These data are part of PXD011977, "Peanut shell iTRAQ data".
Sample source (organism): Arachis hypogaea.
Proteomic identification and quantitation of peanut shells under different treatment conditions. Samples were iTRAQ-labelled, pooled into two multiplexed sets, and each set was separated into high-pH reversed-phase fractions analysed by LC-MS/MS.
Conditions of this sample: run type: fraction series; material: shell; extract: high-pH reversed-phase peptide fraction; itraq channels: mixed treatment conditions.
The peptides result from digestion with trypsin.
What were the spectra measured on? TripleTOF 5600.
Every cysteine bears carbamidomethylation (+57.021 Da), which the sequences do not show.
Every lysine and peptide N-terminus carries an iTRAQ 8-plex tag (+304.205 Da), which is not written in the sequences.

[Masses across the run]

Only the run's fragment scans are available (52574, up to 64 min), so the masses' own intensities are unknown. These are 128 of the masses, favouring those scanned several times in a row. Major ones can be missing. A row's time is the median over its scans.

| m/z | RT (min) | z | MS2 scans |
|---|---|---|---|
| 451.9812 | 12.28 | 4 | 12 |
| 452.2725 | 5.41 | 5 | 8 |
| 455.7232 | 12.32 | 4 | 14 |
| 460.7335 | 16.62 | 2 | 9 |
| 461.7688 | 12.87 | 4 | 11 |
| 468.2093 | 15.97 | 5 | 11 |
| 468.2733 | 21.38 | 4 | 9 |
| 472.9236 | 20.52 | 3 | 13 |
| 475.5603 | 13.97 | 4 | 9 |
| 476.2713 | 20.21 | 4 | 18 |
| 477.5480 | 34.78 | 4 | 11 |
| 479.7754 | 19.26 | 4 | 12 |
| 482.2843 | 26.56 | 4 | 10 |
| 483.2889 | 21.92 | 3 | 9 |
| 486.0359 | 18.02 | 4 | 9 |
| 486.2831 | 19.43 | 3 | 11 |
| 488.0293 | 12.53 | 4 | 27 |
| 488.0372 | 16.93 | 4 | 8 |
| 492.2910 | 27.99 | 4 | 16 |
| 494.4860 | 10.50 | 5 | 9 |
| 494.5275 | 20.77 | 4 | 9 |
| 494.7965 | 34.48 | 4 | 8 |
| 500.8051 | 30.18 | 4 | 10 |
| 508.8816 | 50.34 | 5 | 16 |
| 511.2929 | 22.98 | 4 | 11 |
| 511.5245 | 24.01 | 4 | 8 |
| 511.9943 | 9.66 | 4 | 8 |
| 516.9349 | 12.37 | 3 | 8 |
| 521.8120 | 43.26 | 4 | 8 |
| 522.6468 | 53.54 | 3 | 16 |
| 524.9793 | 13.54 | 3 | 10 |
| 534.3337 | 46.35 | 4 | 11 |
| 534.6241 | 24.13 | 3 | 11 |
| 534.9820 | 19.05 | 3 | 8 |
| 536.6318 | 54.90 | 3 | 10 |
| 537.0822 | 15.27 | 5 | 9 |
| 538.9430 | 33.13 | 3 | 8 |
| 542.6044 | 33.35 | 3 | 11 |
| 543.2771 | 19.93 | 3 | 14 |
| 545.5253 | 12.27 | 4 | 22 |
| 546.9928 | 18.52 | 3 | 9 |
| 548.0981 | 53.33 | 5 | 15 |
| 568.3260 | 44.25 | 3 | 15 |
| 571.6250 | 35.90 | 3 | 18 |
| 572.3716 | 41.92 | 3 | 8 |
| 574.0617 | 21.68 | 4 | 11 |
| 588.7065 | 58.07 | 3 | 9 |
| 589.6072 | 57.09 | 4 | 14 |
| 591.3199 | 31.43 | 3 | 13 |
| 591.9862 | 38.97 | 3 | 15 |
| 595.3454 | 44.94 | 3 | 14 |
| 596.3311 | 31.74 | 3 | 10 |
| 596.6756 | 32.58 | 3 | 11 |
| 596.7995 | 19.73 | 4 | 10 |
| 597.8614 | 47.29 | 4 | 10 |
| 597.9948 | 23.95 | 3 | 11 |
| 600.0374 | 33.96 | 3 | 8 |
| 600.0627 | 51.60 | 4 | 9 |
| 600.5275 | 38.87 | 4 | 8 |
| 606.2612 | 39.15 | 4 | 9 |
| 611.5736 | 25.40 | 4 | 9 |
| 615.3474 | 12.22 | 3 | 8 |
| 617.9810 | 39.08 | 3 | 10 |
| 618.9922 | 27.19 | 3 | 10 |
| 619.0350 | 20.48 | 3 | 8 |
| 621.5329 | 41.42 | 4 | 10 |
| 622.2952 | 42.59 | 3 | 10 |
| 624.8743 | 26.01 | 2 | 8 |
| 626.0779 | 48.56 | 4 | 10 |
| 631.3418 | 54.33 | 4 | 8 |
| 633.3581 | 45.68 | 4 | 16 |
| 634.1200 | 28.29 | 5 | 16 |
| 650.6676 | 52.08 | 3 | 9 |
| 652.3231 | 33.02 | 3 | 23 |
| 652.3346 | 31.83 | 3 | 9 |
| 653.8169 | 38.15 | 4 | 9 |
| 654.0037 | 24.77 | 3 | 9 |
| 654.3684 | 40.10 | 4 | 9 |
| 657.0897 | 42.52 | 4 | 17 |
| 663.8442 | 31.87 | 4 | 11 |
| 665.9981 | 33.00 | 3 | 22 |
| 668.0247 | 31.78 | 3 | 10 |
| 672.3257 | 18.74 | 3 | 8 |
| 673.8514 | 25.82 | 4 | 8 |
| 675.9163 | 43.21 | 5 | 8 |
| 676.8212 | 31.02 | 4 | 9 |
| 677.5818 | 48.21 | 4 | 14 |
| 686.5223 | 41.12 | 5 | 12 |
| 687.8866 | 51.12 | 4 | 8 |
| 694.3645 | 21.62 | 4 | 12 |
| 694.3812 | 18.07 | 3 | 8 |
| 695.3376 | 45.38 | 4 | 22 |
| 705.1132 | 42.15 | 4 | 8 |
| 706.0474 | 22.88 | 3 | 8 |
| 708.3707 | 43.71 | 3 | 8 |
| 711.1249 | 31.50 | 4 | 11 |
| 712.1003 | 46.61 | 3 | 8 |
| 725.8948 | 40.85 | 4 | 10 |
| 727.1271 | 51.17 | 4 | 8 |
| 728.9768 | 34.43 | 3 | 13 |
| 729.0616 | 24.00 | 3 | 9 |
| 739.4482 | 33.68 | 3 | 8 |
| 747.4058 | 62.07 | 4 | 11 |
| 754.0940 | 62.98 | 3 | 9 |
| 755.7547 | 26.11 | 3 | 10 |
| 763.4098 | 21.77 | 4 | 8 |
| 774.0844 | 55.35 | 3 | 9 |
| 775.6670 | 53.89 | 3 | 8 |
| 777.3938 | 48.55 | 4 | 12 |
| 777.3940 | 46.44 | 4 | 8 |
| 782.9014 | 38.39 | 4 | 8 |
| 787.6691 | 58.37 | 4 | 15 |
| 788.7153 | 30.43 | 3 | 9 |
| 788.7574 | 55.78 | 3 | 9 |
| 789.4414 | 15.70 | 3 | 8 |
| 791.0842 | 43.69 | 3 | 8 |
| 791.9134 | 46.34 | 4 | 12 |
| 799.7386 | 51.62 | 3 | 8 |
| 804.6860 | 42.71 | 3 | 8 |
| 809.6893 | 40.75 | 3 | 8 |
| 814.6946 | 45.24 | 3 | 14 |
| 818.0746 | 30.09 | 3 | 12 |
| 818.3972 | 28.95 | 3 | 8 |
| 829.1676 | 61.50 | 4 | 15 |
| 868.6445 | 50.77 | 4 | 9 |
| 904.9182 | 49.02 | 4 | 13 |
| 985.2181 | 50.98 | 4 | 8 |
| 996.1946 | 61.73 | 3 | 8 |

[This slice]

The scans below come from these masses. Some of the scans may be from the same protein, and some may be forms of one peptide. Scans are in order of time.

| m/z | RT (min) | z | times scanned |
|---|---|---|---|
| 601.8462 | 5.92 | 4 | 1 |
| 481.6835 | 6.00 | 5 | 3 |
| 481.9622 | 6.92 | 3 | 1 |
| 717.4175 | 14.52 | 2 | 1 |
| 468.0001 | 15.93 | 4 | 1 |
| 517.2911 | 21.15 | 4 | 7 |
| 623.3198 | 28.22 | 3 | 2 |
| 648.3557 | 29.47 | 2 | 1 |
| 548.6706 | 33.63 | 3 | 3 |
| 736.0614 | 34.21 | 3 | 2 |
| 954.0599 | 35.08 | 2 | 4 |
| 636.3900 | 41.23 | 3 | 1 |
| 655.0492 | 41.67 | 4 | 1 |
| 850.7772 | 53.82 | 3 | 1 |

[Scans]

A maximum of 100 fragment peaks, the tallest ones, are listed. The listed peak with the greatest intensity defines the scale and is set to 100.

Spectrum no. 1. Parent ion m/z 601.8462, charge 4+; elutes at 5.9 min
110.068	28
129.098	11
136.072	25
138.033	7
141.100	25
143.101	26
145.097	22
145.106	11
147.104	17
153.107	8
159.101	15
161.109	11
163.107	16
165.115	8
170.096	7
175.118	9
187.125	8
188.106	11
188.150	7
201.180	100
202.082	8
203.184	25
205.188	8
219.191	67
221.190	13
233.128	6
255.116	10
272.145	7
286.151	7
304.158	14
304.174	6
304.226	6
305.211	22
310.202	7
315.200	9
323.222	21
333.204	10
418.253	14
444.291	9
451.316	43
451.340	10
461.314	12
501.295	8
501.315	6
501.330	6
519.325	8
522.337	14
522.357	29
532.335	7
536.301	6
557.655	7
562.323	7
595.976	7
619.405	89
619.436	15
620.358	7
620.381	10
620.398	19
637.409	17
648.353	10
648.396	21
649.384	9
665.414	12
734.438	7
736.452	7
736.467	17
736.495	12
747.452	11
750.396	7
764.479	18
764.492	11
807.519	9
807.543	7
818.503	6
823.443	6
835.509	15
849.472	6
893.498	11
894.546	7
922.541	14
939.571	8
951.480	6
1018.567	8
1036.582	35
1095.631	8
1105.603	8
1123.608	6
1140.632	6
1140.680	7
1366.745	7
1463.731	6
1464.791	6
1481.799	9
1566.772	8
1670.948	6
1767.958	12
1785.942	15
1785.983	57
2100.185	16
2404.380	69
Peak assignments:
y1: 451.316
y2: 522.357
y3: 619.405
y3²⁺: 310.202
y4: 734.438
y5: 849.472
b1: 461.314
b3: 665.414
b3²⁺: 333.204
b4: 764.479
b5: 835.509
b5²⁺: 418.253
b6: 922.541
b7: 1036.582
b8: 1123.608
b10: 1670.948
b10³⁺: 557.655
b11: 1785.983
b11²⁺: 893.498
b2-NH3: 501.315
b4-NH3: 747.452
b7-H2O: 1018.567
b8-H2O: 1105.603
b11-H2O: 1767.958
a3: 637.409
a5: 807.519
a6: 894.546
precursor: 2404.380
int. SKDD: 750.396
cleaved tag: 305.211
Peptide call: RGFVASNSKDDPAK - 0.99
Source protein: Elongation factor 1-alpha (Ahy_A09g041498, A0A445BD10)

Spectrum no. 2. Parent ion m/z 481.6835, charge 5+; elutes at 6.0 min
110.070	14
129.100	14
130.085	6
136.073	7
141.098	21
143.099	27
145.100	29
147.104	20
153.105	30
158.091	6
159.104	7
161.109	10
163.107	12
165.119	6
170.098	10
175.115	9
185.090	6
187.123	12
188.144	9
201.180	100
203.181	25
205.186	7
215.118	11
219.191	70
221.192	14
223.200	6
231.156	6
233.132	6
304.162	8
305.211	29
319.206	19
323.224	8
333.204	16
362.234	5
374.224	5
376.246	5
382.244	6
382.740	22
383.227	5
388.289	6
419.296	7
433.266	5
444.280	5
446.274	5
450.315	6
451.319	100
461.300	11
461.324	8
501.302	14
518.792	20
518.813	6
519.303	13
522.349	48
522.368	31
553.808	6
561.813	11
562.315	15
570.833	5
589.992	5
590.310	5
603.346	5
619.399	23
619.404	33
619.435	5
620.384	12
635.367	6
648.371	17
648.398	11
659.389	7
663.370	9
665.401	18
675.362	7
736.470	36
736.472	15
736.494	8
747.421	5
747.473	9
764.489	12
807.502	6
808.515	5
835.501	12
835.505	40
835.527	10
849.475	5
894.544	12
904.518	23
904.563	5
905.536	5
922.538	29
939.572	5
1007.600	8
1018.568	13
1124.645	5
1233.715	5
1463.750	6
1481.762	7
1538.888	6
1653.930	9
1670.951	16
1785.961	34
Same neutral mass as scan 1, at another charge and at about the same time. Recurring here: scan 1's b5, b6, b10, b11, y1, y2, y3 and y5.
Peak assignments:
y1: 451.319
y2: 522.349
y3: 619.404
y5: 849.475
b3: 665.401
b3²⁺: 333.204
b4²⁺: 382.740
b5: 835.505
b6: 922.538
b7²⁺: 518.792
b8²⁺: 562.315
b9³⁺: 519.303
b10: 1670.951
b11: 1785.961
b2-NH3: 501.302
b3-NH3: 648.371
b4-NH3²⁺: 374.224
b6-H2O: 904.518
b7-H2O: 1018.568
b8-NH3²⁺: 553.808
b9-NH3: 1538.888
b10-NH3: 1653.930
a6: 894.544
int. GFV: 304.162
int. SKD: 635.367
cleaved tag: 305.211
Peptide call: RGFVASNSKDDPAK - 0.99
Source protein: Elongation factor 1-alpha (Ahy_A09g041498, A0A445BD10)

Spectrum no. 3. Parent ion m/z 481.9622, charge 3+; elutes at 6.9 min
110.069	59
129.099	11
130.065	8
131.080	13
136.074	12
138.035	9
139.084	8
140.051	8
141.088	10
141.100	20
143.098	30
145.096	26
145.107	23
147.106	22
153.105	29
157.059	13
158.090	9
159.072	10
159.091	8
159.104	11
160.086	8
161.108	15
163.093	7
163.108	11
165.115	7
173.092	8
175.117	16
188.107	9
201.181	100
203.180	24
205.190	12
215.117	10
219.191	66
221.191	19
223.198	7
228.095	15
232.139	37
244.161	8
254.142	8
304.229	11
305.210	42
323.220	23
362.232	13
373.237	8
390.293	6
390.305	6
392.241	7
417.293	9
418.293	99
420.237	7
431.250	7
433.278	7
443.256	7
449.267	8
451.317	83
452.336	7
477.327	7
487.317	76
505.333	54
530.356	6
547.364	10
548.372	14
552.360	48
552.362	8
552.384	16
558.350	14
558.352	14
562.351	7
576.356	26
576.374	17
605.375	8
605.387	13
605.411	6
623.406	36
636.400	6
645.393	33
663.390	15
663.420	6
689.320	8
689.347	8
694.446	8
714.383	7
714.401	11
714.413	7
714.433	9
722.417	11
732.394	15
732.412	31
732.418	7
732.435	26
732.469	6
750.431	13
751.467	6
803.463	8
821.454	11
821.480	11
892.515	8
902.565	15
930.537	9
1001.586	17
Peak assignments:
y1: 451.317
y2: 552.362
y3: 623.406
y4: 694.446
b1: 418.293
b2: 505.333
b3: 576.374
b4: 663.390
b5: 750.431
b6: 821.480
b7: 892.515
y3-H2O: 605.387
b2-H2O: 487.317
b3-H2O: 558.352
b4-H2O: 645.393
b5-H2O: 732.418
b6-H2O: 803.463
a1: 390.305
a2: 477.327
a3: 548.372
Peptide call: LSASSAATK - 0.99
Source protein: Transmembrane protein, putative (Ahy_A09g046717, A0A444XBQ7)

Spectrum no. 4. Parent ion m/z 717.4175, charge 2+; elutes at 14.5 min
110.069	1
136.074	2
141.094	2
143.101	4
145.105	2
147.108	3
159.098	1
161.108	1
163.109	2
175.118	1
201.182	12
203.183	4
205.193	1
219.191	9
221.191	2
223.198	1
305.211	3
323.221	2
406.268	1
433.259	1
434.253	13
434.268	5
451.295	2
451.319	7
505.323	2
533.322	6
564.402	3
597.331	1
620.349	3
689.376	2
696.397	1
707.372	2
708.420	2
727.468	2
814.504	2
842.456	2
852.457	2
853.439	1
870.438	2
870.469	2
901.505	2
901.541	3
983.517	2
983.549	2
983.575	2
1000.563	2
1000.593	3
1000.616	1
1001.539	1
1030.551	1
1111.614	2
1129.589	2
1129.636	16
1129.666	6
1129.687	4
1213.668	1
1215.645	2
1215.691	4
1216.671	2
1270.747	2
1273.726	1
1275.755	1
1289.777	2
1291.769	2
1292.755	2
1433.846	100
Peak assignments:
y1: 451.319
y2: 564.402
y3: 727.468
y4: 814.504
y5: 901.541
y6: 1000.593
b1: 434.253
b2: 533.322
b3: 620.349
b5: 870.438
b6: 983.549
y6-NH3: 983.575
b4-H2O: 689.376
b5-H2O: 852.457
a1: 406.268
a2: 505.323
a5: 842.456
precursor-H2O²⁺: 708.420
precursor: 1433.846
immonium Y: 136.074
cleaved tag: 305.211
Peptide call: EVSSYLK - 0.99
Source protein: Elongation factor 1-alpha (Ahy_A09g041498, A0A445BD10)

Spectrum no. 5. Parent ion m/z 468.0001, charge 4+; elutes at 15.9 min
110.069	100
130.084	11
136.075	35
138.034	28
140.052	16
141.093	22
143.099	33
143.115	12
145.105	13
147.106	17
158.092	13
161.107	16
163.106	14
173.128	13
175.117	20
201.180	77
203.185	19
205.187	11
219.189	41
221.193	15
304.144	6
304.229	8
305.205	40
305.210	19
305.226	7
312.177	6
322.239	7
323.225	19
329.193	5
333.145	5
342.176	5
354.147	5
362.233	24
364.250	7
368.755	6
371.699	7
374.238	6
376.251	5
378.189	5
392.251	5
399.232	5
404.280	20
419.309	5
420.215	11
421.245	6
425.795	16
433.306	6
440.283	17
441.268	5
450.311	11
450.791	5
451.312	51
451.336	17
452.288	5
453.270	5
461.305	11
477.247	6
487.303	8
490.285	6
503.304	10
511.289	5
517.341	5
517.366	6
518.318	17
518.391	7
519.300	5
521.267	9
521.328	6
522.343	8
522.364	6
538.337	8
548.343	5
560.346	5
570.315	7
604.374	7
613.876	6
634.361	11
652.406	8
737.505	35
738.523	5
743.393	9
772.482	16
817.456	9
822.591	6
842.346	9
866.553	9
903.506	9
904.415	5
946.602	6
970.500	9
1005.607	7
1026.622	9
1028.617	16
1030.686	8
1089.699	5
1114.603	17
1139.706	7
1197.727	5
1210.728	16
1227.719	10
Peak assignments:
y1: 175.117
y8: 842.346
b1: 362.233
b2: 461.305
b3: 518.318
y1-NH3: 158.092
a2: 433.306
immonium H: 110.069
cleaved tag: 305.210
Peptide call: GVGPVSLIGGEHDGDR - 0.90
Source protein: a variant or close relative of Protein TIC110 (Ahy_B07g087254, A0A444YBN6)

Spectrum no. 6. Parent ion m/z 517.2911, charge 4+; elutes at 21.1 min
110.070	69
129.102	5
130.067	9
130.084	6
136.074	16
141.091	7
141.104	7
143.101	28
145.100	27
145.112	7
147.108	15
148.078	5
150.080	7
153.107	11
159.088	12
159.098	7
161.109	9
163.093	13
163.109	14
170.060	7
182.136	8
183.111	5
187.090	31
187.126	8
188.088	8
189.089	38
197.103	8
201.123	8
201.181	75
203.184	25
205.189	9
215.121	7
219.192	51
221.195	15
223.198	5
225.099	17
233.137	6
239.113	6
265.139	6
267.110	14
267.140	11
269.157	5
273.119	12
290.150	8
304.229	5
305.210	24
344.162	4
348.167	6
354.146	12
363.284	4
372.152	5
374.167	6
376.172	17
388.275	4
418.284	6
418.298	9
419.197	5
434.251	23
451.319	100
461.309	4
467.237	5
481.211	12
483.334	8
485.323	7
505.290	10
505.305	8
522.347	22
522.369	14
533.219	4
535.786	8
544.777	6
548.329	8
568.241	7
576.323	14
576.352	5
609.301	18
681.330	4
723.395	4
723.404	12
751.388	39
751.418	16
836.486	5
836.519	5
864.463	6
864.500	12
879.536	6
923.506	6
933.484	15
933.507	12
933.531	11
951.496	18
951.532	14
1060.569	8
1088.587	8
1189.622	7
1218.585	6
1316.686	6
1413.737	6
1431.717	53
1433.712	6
Peak assignments: no assignments
Peptide call: unidentified

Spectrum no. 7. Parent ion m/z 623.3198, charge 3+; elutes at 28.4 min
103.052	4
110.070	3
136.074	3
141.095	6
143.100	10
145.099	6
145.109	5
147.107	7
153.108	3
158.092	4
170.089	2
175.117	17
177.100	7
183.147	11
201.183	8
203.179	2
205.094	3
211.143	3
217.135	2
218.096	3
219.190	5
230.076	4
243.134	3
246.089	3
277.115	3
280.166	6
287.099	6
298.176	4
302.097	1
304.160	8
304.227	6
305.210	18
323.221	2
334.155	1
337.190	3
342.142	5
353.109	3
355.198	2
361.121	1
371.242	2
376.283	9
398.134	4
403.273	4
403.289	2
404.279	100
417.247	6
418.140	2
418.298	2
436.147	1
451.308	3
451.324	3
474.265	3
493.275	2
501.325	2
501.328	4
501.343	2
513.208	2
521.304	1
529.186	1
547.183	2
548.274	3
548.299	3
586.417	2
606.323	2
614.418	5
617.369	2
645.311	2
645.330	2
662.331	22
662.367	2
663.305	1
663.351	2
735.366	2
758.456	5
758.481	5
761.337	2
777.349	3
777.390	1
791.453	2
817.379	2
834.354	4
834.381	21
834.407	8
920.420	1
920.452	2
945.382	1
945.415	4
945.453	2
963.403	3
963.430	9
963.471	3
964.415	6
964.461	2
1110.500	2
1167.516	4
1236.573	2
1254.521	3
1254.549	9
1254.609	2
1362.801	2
Peak assignments:
y1: 175.117
y2: 304.160
y3: 417.247
y5: 662.331
y6: 777.349
y7: 834.381
y8: 963.430
y9: 1110.500
y10: 1167.516
y11: 1254.549
b1: 404.279
b2: 501.328
b3: 614.418
b5: 758.481
y1-NH3: 158.092
y5-NH3: 645.311
y8-H2O: 945.415
a1: 376.283
a3: 586.417
int. PI: 211.143
int. DN: 230.076
int. IE: 243.134
int. PIS-H2O: 280.166
int. GDN: 287.099
int. PIS: 298.176
int. EGD: 302.097
int. PISG: 355.198
int. DNM: 361.121
int. GDNM: 418.140
Peptide call: VPISGFEGDNMIER - 0.99
Source protein: Elongation factor 1-alpha (Ahy_A09g041498, A0A445BD10)

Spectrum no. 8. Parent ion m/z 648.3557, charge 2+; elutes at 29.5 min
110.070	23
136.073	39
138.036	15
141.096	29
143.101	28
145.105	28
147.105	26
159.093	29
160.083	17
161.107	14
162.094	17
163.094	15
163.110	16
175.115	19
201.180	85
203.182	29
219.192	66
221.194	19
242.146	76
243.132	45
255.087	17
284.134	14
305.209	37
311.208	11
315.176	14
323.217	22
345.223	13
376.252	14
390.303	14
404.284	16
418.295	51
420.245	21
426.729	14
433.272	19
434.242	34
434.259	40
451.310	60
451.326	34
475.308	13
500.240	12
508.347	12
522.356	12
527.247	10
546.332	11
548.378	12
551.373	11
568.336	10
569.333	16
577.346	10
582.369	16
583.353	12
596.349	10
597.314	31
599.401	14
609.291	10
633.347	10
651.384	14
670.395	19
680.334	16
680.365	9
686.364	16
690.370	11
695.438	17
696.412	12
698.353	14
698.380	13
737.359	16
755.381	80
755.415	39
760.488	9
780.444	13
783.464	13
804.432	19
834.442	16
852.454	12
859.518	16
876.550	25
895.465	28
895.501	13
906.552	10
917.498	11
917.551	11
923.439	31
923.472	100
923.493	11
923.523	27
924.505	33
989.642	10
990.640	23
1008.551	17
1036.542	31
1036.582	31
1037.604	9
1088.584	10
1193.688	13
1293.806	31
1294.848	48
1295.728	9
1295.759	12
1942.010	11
Peak assignments:
b1: 434.259
b2: 597.314
b3: 698.353
b4: 755.381
b5: 852.454
b6: 923.472
b7: 1036.542
y2-H2O: 242.146
y2-NH3: 243.132
b3-H2O: 680.365
b4-H2O: 737.359
b5-H2O: 834.442
a2: 569.333
immonium Y: 136.073
cleaved tag: 305.209
Peptide call: EYTGPAIQL - 0.99
Source protein: cysteine dioxygenase (Ahy_A10g047949, A0A445B414)

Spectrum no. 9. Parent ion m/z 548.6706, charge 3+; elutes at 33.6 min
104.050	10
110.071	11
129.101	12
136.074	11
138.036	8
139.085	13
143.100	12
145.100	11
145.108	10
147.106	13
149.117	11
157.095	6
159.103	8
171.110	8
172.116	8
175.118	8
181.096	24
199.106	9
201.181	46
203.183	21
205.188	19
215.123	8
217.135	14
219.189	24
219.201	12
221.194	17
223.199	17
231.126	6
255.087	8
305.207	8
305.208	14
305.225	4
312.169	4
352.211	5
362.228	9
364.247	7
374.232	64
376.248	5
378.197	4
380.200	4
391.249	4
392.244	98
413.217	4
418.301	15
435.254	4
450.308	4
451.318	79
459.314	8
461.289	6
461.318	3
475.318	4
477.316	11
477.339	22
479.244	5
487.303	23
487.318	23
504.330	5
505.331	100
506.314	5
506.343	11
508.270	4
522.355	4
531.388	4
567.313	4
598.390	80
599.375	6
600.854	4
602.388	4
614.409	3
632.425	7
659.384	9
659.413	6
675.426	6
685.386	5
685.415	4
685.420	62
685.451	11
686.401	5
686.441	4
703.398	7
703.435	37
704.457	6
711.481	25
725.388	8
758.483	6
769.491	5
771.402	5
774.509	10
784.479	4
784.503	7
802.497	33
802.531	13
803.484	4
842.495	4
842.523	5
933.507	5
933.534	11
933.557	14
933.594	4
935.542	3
Peak assignments:
y1: 451.318
y2: 598.390
y3: 711.481
y4: 842.523
b1: 392.244
b2: 505.331
b3: 602.388
b4: 703.435
b5: 802.497
b6: 933.534
b2-H2O: 487.318
b4-H2O: 685.420
b5-H2O: 784.479
a1: 364.247
a2: 477.339
a5: 774.509
immonium M: 104.050
Peptide call: SIPTVMIFK - 0.99
Source protein: Thioredoxin domain-containing protein (Ahy_A03g014668, A0A445DYH0)

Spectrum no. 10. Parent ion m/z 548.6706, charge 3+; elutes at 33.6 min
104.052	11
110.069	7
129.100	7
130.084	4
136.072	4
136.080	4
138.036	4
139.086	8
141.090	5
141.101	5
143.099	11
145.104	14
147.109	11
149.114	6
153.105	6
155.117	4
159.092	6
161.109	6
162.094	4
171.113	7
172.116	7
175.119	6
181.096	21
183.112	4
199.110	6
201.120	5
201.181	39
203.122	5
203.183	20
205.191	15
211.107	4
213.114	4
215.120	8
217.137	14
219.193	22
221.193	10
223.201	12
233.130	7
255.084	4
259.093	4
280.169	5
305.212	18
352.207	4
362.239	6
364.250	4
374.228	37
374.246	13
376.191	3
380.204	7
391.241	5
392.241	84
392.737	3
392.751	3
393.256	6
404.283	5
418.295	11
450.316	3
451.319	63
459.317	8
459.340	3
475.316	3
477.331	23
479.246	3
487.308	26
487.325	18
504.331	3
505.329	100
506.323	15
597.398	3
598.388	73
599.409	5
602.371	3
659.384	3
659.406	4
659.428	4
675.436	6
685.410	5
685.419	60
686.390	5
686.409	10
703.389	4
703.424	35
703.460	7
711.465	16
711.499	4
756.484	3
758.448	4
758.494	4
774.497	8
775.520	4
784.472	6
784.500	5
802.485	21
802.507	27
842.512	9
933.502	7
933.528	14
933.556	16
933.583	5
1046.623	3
Same precursor as scan 9 and at about the same time. Recurring here: scan 9's b2, b4, b5, b6, y1, y2, y3 and y4.
Peak assignments:
y1: 451.319
y2: 598.388
y3: 711.465
y4: 842.512
b1: 392.241
b2: 505.329
b3: 602.371
b4: 703.424
b5: 802.507
b6: 933.528
b7: 1046.623
b2-H2O: 487.325
b4-H2O: 685.419
b5-H2O: 784.500
a1: 364.250
a2: 477.331
a4: 675.436
int. PT-CO: 171.113
int. PT-H2O: 181.096
int. PT: 199.110
immonium M: 104.052
cleaved tag: 305.212
Peptide call: SIPTVMIFK - 0.99
Source protein: Thioredoxin domain-containing protein (Ahy_A03g014668, A0A445DYH0)

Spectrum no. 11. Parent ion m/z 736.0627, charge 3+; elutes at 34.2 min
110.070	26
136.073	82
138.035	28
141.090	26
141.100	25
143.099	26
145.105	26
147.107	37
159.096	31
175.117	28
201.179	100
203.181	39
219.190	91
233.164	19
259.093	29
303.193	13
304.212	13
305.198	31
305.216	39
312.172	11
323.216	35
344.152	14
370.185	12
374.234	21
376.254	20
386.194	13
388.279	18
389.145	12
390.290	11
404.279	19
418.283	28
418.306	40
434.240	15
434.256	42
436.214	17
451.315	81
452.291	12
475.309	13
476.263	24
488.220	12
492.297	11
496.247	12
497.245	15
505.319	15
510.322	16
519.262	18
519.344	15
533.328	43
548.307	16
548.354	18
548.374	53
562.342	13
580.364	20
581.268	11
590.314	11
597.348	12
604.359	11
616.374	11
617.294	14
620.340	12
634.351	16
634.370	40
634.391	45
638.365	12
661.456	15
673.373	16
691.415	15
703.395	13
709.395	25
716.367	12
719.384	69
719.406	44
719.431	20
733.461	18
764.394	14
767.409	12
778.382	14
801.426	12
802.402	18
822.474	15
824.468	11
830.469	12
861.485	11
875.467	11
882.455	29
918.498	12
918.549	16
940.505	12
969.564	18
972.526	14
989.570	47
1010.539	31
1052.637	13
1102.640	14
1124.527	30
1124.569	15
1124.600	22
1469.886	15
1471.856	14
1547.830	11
Peak assignments:
y1: 451.315
y2: 580.364
y3: 709.395
y4: 822.474
y5: 969.564
b1: 434.256
b2: 533.328
b3: 604.359
b4: 719.384
b5: 882.455
b7: 1124.569
y2-H2O: 562.342
immonium Y: 136.073
Peptide call: EVADYQNLFLEEK - 0.99
Source protein: DUF7806 domain-containing protein (Ahy_B04g071764, A0A444ZLH4)

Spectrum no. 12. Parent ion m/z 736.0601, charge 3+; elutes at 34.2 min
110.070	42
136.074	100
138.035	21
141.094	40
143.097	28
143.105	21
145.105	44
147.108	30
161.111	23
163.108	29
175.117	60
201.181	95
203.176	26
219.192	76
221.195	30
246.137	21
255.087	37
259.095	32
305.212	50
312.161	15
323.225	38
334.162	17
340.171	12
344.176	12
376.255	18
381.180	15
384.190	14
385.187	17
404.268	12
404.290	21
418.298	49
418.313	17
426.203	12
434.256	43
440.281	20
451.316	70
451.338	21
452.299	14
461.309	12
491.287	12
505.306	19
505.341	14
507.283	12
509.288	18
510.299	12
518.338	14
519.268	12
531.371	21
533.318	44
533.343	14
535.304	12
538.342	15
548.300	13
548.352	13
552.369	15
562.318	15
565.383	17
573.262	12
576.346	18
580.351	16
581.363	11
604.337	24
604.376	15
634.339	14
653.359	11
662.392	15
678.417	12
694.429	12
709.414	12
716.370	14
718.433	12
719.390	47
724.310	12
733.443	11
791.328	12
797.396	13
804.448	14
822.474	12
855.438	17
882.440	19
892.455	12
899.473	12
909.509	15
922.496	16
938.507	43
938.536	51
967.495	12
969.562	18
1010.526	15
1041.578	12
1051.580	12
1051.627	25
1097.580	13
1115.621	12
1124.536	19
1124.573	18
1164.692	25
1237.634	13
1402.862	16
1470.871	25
The same precursor as scan 11 and at about the same time. Recurring here: scan 11's b1, b2, b4, b5, y1, y2, y4 and y5.
Peak assignments:
y1: 451.316
y2: 580.351
y3: 709.414
y4: 822.474
y5: 969.562
b1: 434.256
b2: 533.318
b4: 719.390
b5: 882.440
b6: 1010.526
b7: 1124.536
b8: 1237.634
immonium Y: 136.074
cleaved tag: 305.212
Peptide call: EVADYQNLFLEEK - 0.99
Source protein: DUF7806 domain-containing protein (Ahy_B04g071764, A0A444ZLH4)

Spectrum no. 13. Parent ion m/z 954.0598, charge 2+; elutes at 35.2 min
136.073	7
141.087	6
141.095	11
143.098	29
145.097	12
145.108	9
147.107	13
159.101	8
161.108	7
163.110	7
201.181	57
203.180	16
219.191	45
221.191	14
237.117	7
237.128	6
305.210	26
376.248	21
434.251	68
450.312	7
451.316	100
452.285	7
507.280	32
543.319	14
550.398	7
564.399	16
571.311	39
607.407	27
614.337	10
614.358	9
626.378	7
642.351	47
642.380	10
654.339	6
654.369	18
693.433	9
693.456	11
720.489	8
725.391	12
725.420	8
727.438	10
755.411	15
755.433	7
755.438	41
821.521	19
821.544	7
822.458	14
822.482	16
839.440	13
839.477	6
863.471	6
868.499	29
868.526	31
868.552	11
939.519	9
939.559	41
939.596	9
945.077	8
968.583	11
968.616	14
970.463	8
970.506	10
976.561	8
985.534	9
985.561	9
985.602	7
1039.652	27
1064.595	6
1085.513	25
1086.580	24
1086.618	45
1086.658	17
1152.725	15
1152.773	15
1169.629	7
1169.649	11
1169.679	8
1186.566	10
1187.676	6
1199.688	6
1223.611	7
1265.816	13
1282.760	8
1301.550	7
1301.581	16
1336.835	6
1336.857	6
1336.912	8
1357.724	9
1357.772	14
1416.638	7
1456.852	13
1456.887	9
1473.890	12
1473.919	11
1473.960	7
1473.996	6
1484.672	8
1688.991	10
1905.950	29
Peak assignments:
y1: 451.316
y3: 607.407
y4: 720.489
y5: 821.544
y6: 968.616
y7: 1039.652
y8: 1152.725
y9: 1265.816
y10: 1336.857
y11: 1473.919
b1: 434.251
b2: 571.311
b3: 642.351
b4: 755.433
b5: 868.526
b6: 939.559
b7: 1086.618
b8: 1187.676
b10: 1357.772
b11: 1456.852
y11-NH3: 1456.887
b8-H2O: 1169.649
b9-H2O: 1282.760
a2: 543.319
a3: 614.358
a4: 727.438
precursor-H2O²⁺: 945.077
Peptide call: EHALLAFTLGVK - 0.99
Source protein: Elongation factor 1-alpha (Ahy_A09g041498, A0A445BD10)

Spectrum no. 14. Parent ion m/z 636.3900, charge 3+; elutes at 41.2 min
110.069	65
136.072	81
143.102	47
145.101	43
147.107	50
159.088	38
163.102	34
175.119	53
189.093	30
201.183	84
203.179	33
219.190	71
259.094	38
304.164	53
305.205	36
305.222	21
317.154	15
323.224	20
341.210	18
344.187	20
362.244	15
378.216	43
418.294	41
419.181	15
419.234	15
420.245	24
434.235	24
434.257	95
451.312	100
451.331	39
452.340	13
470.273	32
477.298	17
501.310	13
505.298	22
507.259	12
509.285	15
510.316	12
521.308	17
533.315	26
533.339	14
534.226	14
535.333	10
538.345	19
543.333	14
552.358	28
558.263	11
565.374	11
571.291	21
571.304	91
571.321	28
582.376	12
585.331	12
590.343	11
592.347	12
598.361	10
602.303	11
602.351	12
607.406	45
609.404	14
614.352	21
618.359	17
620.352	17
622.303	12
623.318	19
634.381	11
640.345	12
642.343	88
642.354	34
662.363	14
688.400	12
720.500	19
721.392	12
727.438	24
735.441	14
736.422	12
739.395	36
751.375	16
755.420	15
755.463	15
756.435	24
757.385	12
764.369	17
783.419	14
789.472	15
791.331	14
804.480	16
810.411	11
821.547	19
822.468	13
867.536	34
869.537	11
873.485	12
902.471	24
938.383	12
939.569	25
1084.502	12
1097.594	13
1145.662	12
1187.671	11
The same neutral mass as scan 13, in a different charge state, but 6 min later. The peaks in common include scan 13's b2, b3, b6, b8, y1, y3, y4 and y5.
Peak assignments:
y1: 451.312
y3: 607.406
y4: 720.500
y5: 821.547
b1: 434.257
b2: 571.321
b3: 642.354
b4²⁺: 378.216
b6: 939.569
b6²⁺: 470.273
b8: 1187.671
b8-H2O²⁺: 585.331
a3: 614.352
immonium H: 110.069
Peptide call: EHALLAFTLGVK - 0.99
Source protein: Elongation factor 1-alpha (Ahy_A09g041498, A0A445BD10)

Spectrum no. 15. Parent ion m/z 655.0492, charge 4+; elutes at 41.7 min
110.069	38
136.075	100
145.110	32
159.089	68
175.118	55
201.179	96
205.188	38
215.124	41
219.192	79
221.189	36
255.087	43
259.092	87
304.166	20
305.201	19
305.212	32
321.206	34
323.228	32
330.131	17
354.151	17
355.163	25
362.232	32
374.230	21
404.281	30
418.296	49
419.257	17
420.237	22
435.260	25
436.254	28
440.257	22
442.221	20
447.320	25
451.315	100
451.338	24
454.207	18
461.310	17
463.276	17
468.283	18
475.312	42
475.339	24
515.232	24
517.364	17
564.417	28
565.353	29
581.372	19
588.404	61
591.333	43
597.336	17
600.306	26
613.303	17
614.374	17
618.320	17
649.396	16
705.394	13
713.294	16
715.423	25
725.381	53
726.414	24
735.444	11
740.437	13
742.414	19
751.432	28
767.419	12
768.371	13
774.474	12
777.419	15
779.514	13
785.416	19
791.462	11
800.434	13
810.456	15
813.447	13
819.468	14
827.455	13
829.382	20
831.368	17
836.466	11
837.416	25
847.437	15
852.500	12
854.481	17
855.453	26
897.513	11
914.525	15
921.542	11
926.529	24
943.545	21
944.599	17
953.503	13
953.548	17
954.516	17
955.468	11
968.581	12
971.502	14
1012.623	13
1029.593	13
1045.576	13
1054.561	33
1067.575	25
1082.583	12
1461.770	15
Peak assignments: no assignments
Peptide call: unassigned

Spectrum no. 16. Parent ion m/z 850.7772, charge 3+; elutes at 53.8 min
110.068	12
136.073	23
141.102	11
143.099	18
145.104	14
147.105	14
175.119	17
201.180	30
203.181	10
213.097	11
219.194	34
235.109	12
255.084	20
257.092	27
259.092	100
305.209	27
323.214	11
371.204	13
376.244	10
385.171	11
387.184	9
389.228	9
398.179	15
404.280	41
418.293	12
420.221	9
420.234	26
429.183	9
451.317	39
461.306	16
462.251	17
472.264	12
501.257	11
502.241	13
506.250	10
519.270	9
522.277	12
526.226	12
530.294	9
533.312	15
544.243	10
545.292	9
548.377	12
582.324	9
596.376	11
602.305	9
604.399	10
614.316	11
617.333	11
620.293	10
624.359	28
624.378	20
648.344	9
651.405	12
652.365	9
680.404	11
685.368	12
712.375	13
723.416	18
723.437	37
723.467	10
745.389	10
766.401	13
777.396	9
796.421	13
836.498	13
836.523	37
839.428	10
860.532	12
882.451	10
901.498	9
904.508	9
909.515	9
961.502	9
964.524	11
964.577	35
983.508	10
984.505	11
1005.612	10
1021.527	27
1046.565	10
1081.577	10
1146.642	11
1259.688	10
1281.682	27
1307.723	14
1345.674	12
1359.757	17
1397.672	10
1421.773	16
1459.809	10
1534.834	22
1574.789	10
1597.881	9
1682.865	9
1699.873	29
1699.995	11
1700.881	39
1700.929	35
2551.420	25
Peak assignments:
y1: 175.119
y5: 617.333
y6: 745.389
y7: 882.451
y11: 1345.674
b1: 404.280
b3: 604.399
b16²⁺: 1081.577
y3-H2O: 371.204
y13-H2O²⁺: 777.396
immonium H: 110.068
Peptide call: VLSFNNLLTSFQHQIDVDR - 0.90
Source protein: a variant or close relative of Protein TIC110 (Ahy_B07g087254, A0A444YBN6)

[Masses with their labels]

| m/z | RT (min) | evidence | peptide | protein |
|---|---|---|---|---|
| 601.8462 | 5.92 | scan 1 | RGFVASNSKDDPAK | Elongation factor 1-alpha (A0A445BD10) |
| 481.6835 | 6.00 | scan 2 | RGFVASNSKDDPAK | Elongation factor 1-alpha (A0A445BD10) |
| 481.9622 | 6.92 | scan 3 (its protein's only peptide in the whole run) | LSASSAATK | Transmembrane protein, putative (A0A444XBQ7) (rests on one peptide) |
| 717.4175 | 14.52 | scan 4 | EVSSYLK | Elongation factor 1-alpha (A0A445BD10) |
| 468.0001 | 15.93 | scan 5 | GVGPVSLIGGEHDGDR | a variant or close relative of Protein TIC110 (A0A444YBN6) |
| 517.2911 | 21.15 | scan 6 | unknown | - |
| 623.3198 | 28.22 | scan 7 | VPISGFEGDNMIER | Elongation factor 1-alpha (A0A445BD10) |
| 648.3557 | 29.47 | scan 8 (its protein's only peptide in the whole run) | EYTGPAIQL | cysteine dioxygenase (A0A445B414) (rests on one peptide) |
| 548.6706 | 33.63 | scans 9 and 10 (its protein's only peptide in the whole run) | SIPTVMIFK | Thioredoxin domain-containing protein (A0A445DYH0) (rests on one peptide) |
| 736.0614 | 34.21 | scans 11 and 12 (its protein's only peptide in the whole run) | EVADYQNLFLEEK | DUF7806 domain-containing protein (A0A444ZLH4) (rests on one peptide) |
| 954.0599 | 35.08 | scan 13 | EHALLAFTLGVK | Elongation factor 1-alpha (A0A445BD10) |
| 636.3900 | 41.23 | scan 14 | EHALLAFTLGVK | Elongation factor 1-alpha (A0A445BD10) |
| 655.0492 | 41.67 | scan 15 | unknown | - |
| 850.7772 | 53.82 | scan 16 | VLSFNNLLTSFQHQIDVDR | a variant or close relative of Protein TIC110 (A0A444YBN6) |

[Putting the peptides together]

- Scans 1, 2, 4, 7, 13 and 14: 4 peptides of Elongation factor 1-alpha (Ahy_A09g041498, A0A445BD10). These scans cover residues 144-155, 182-188, 200-213 and 319-332 of its 456 residues.
- Scans 5 and 16: 2 peptides of Protein TIC110 (Ahy_B07g087254, A0A444YBN6) or of its close relatives.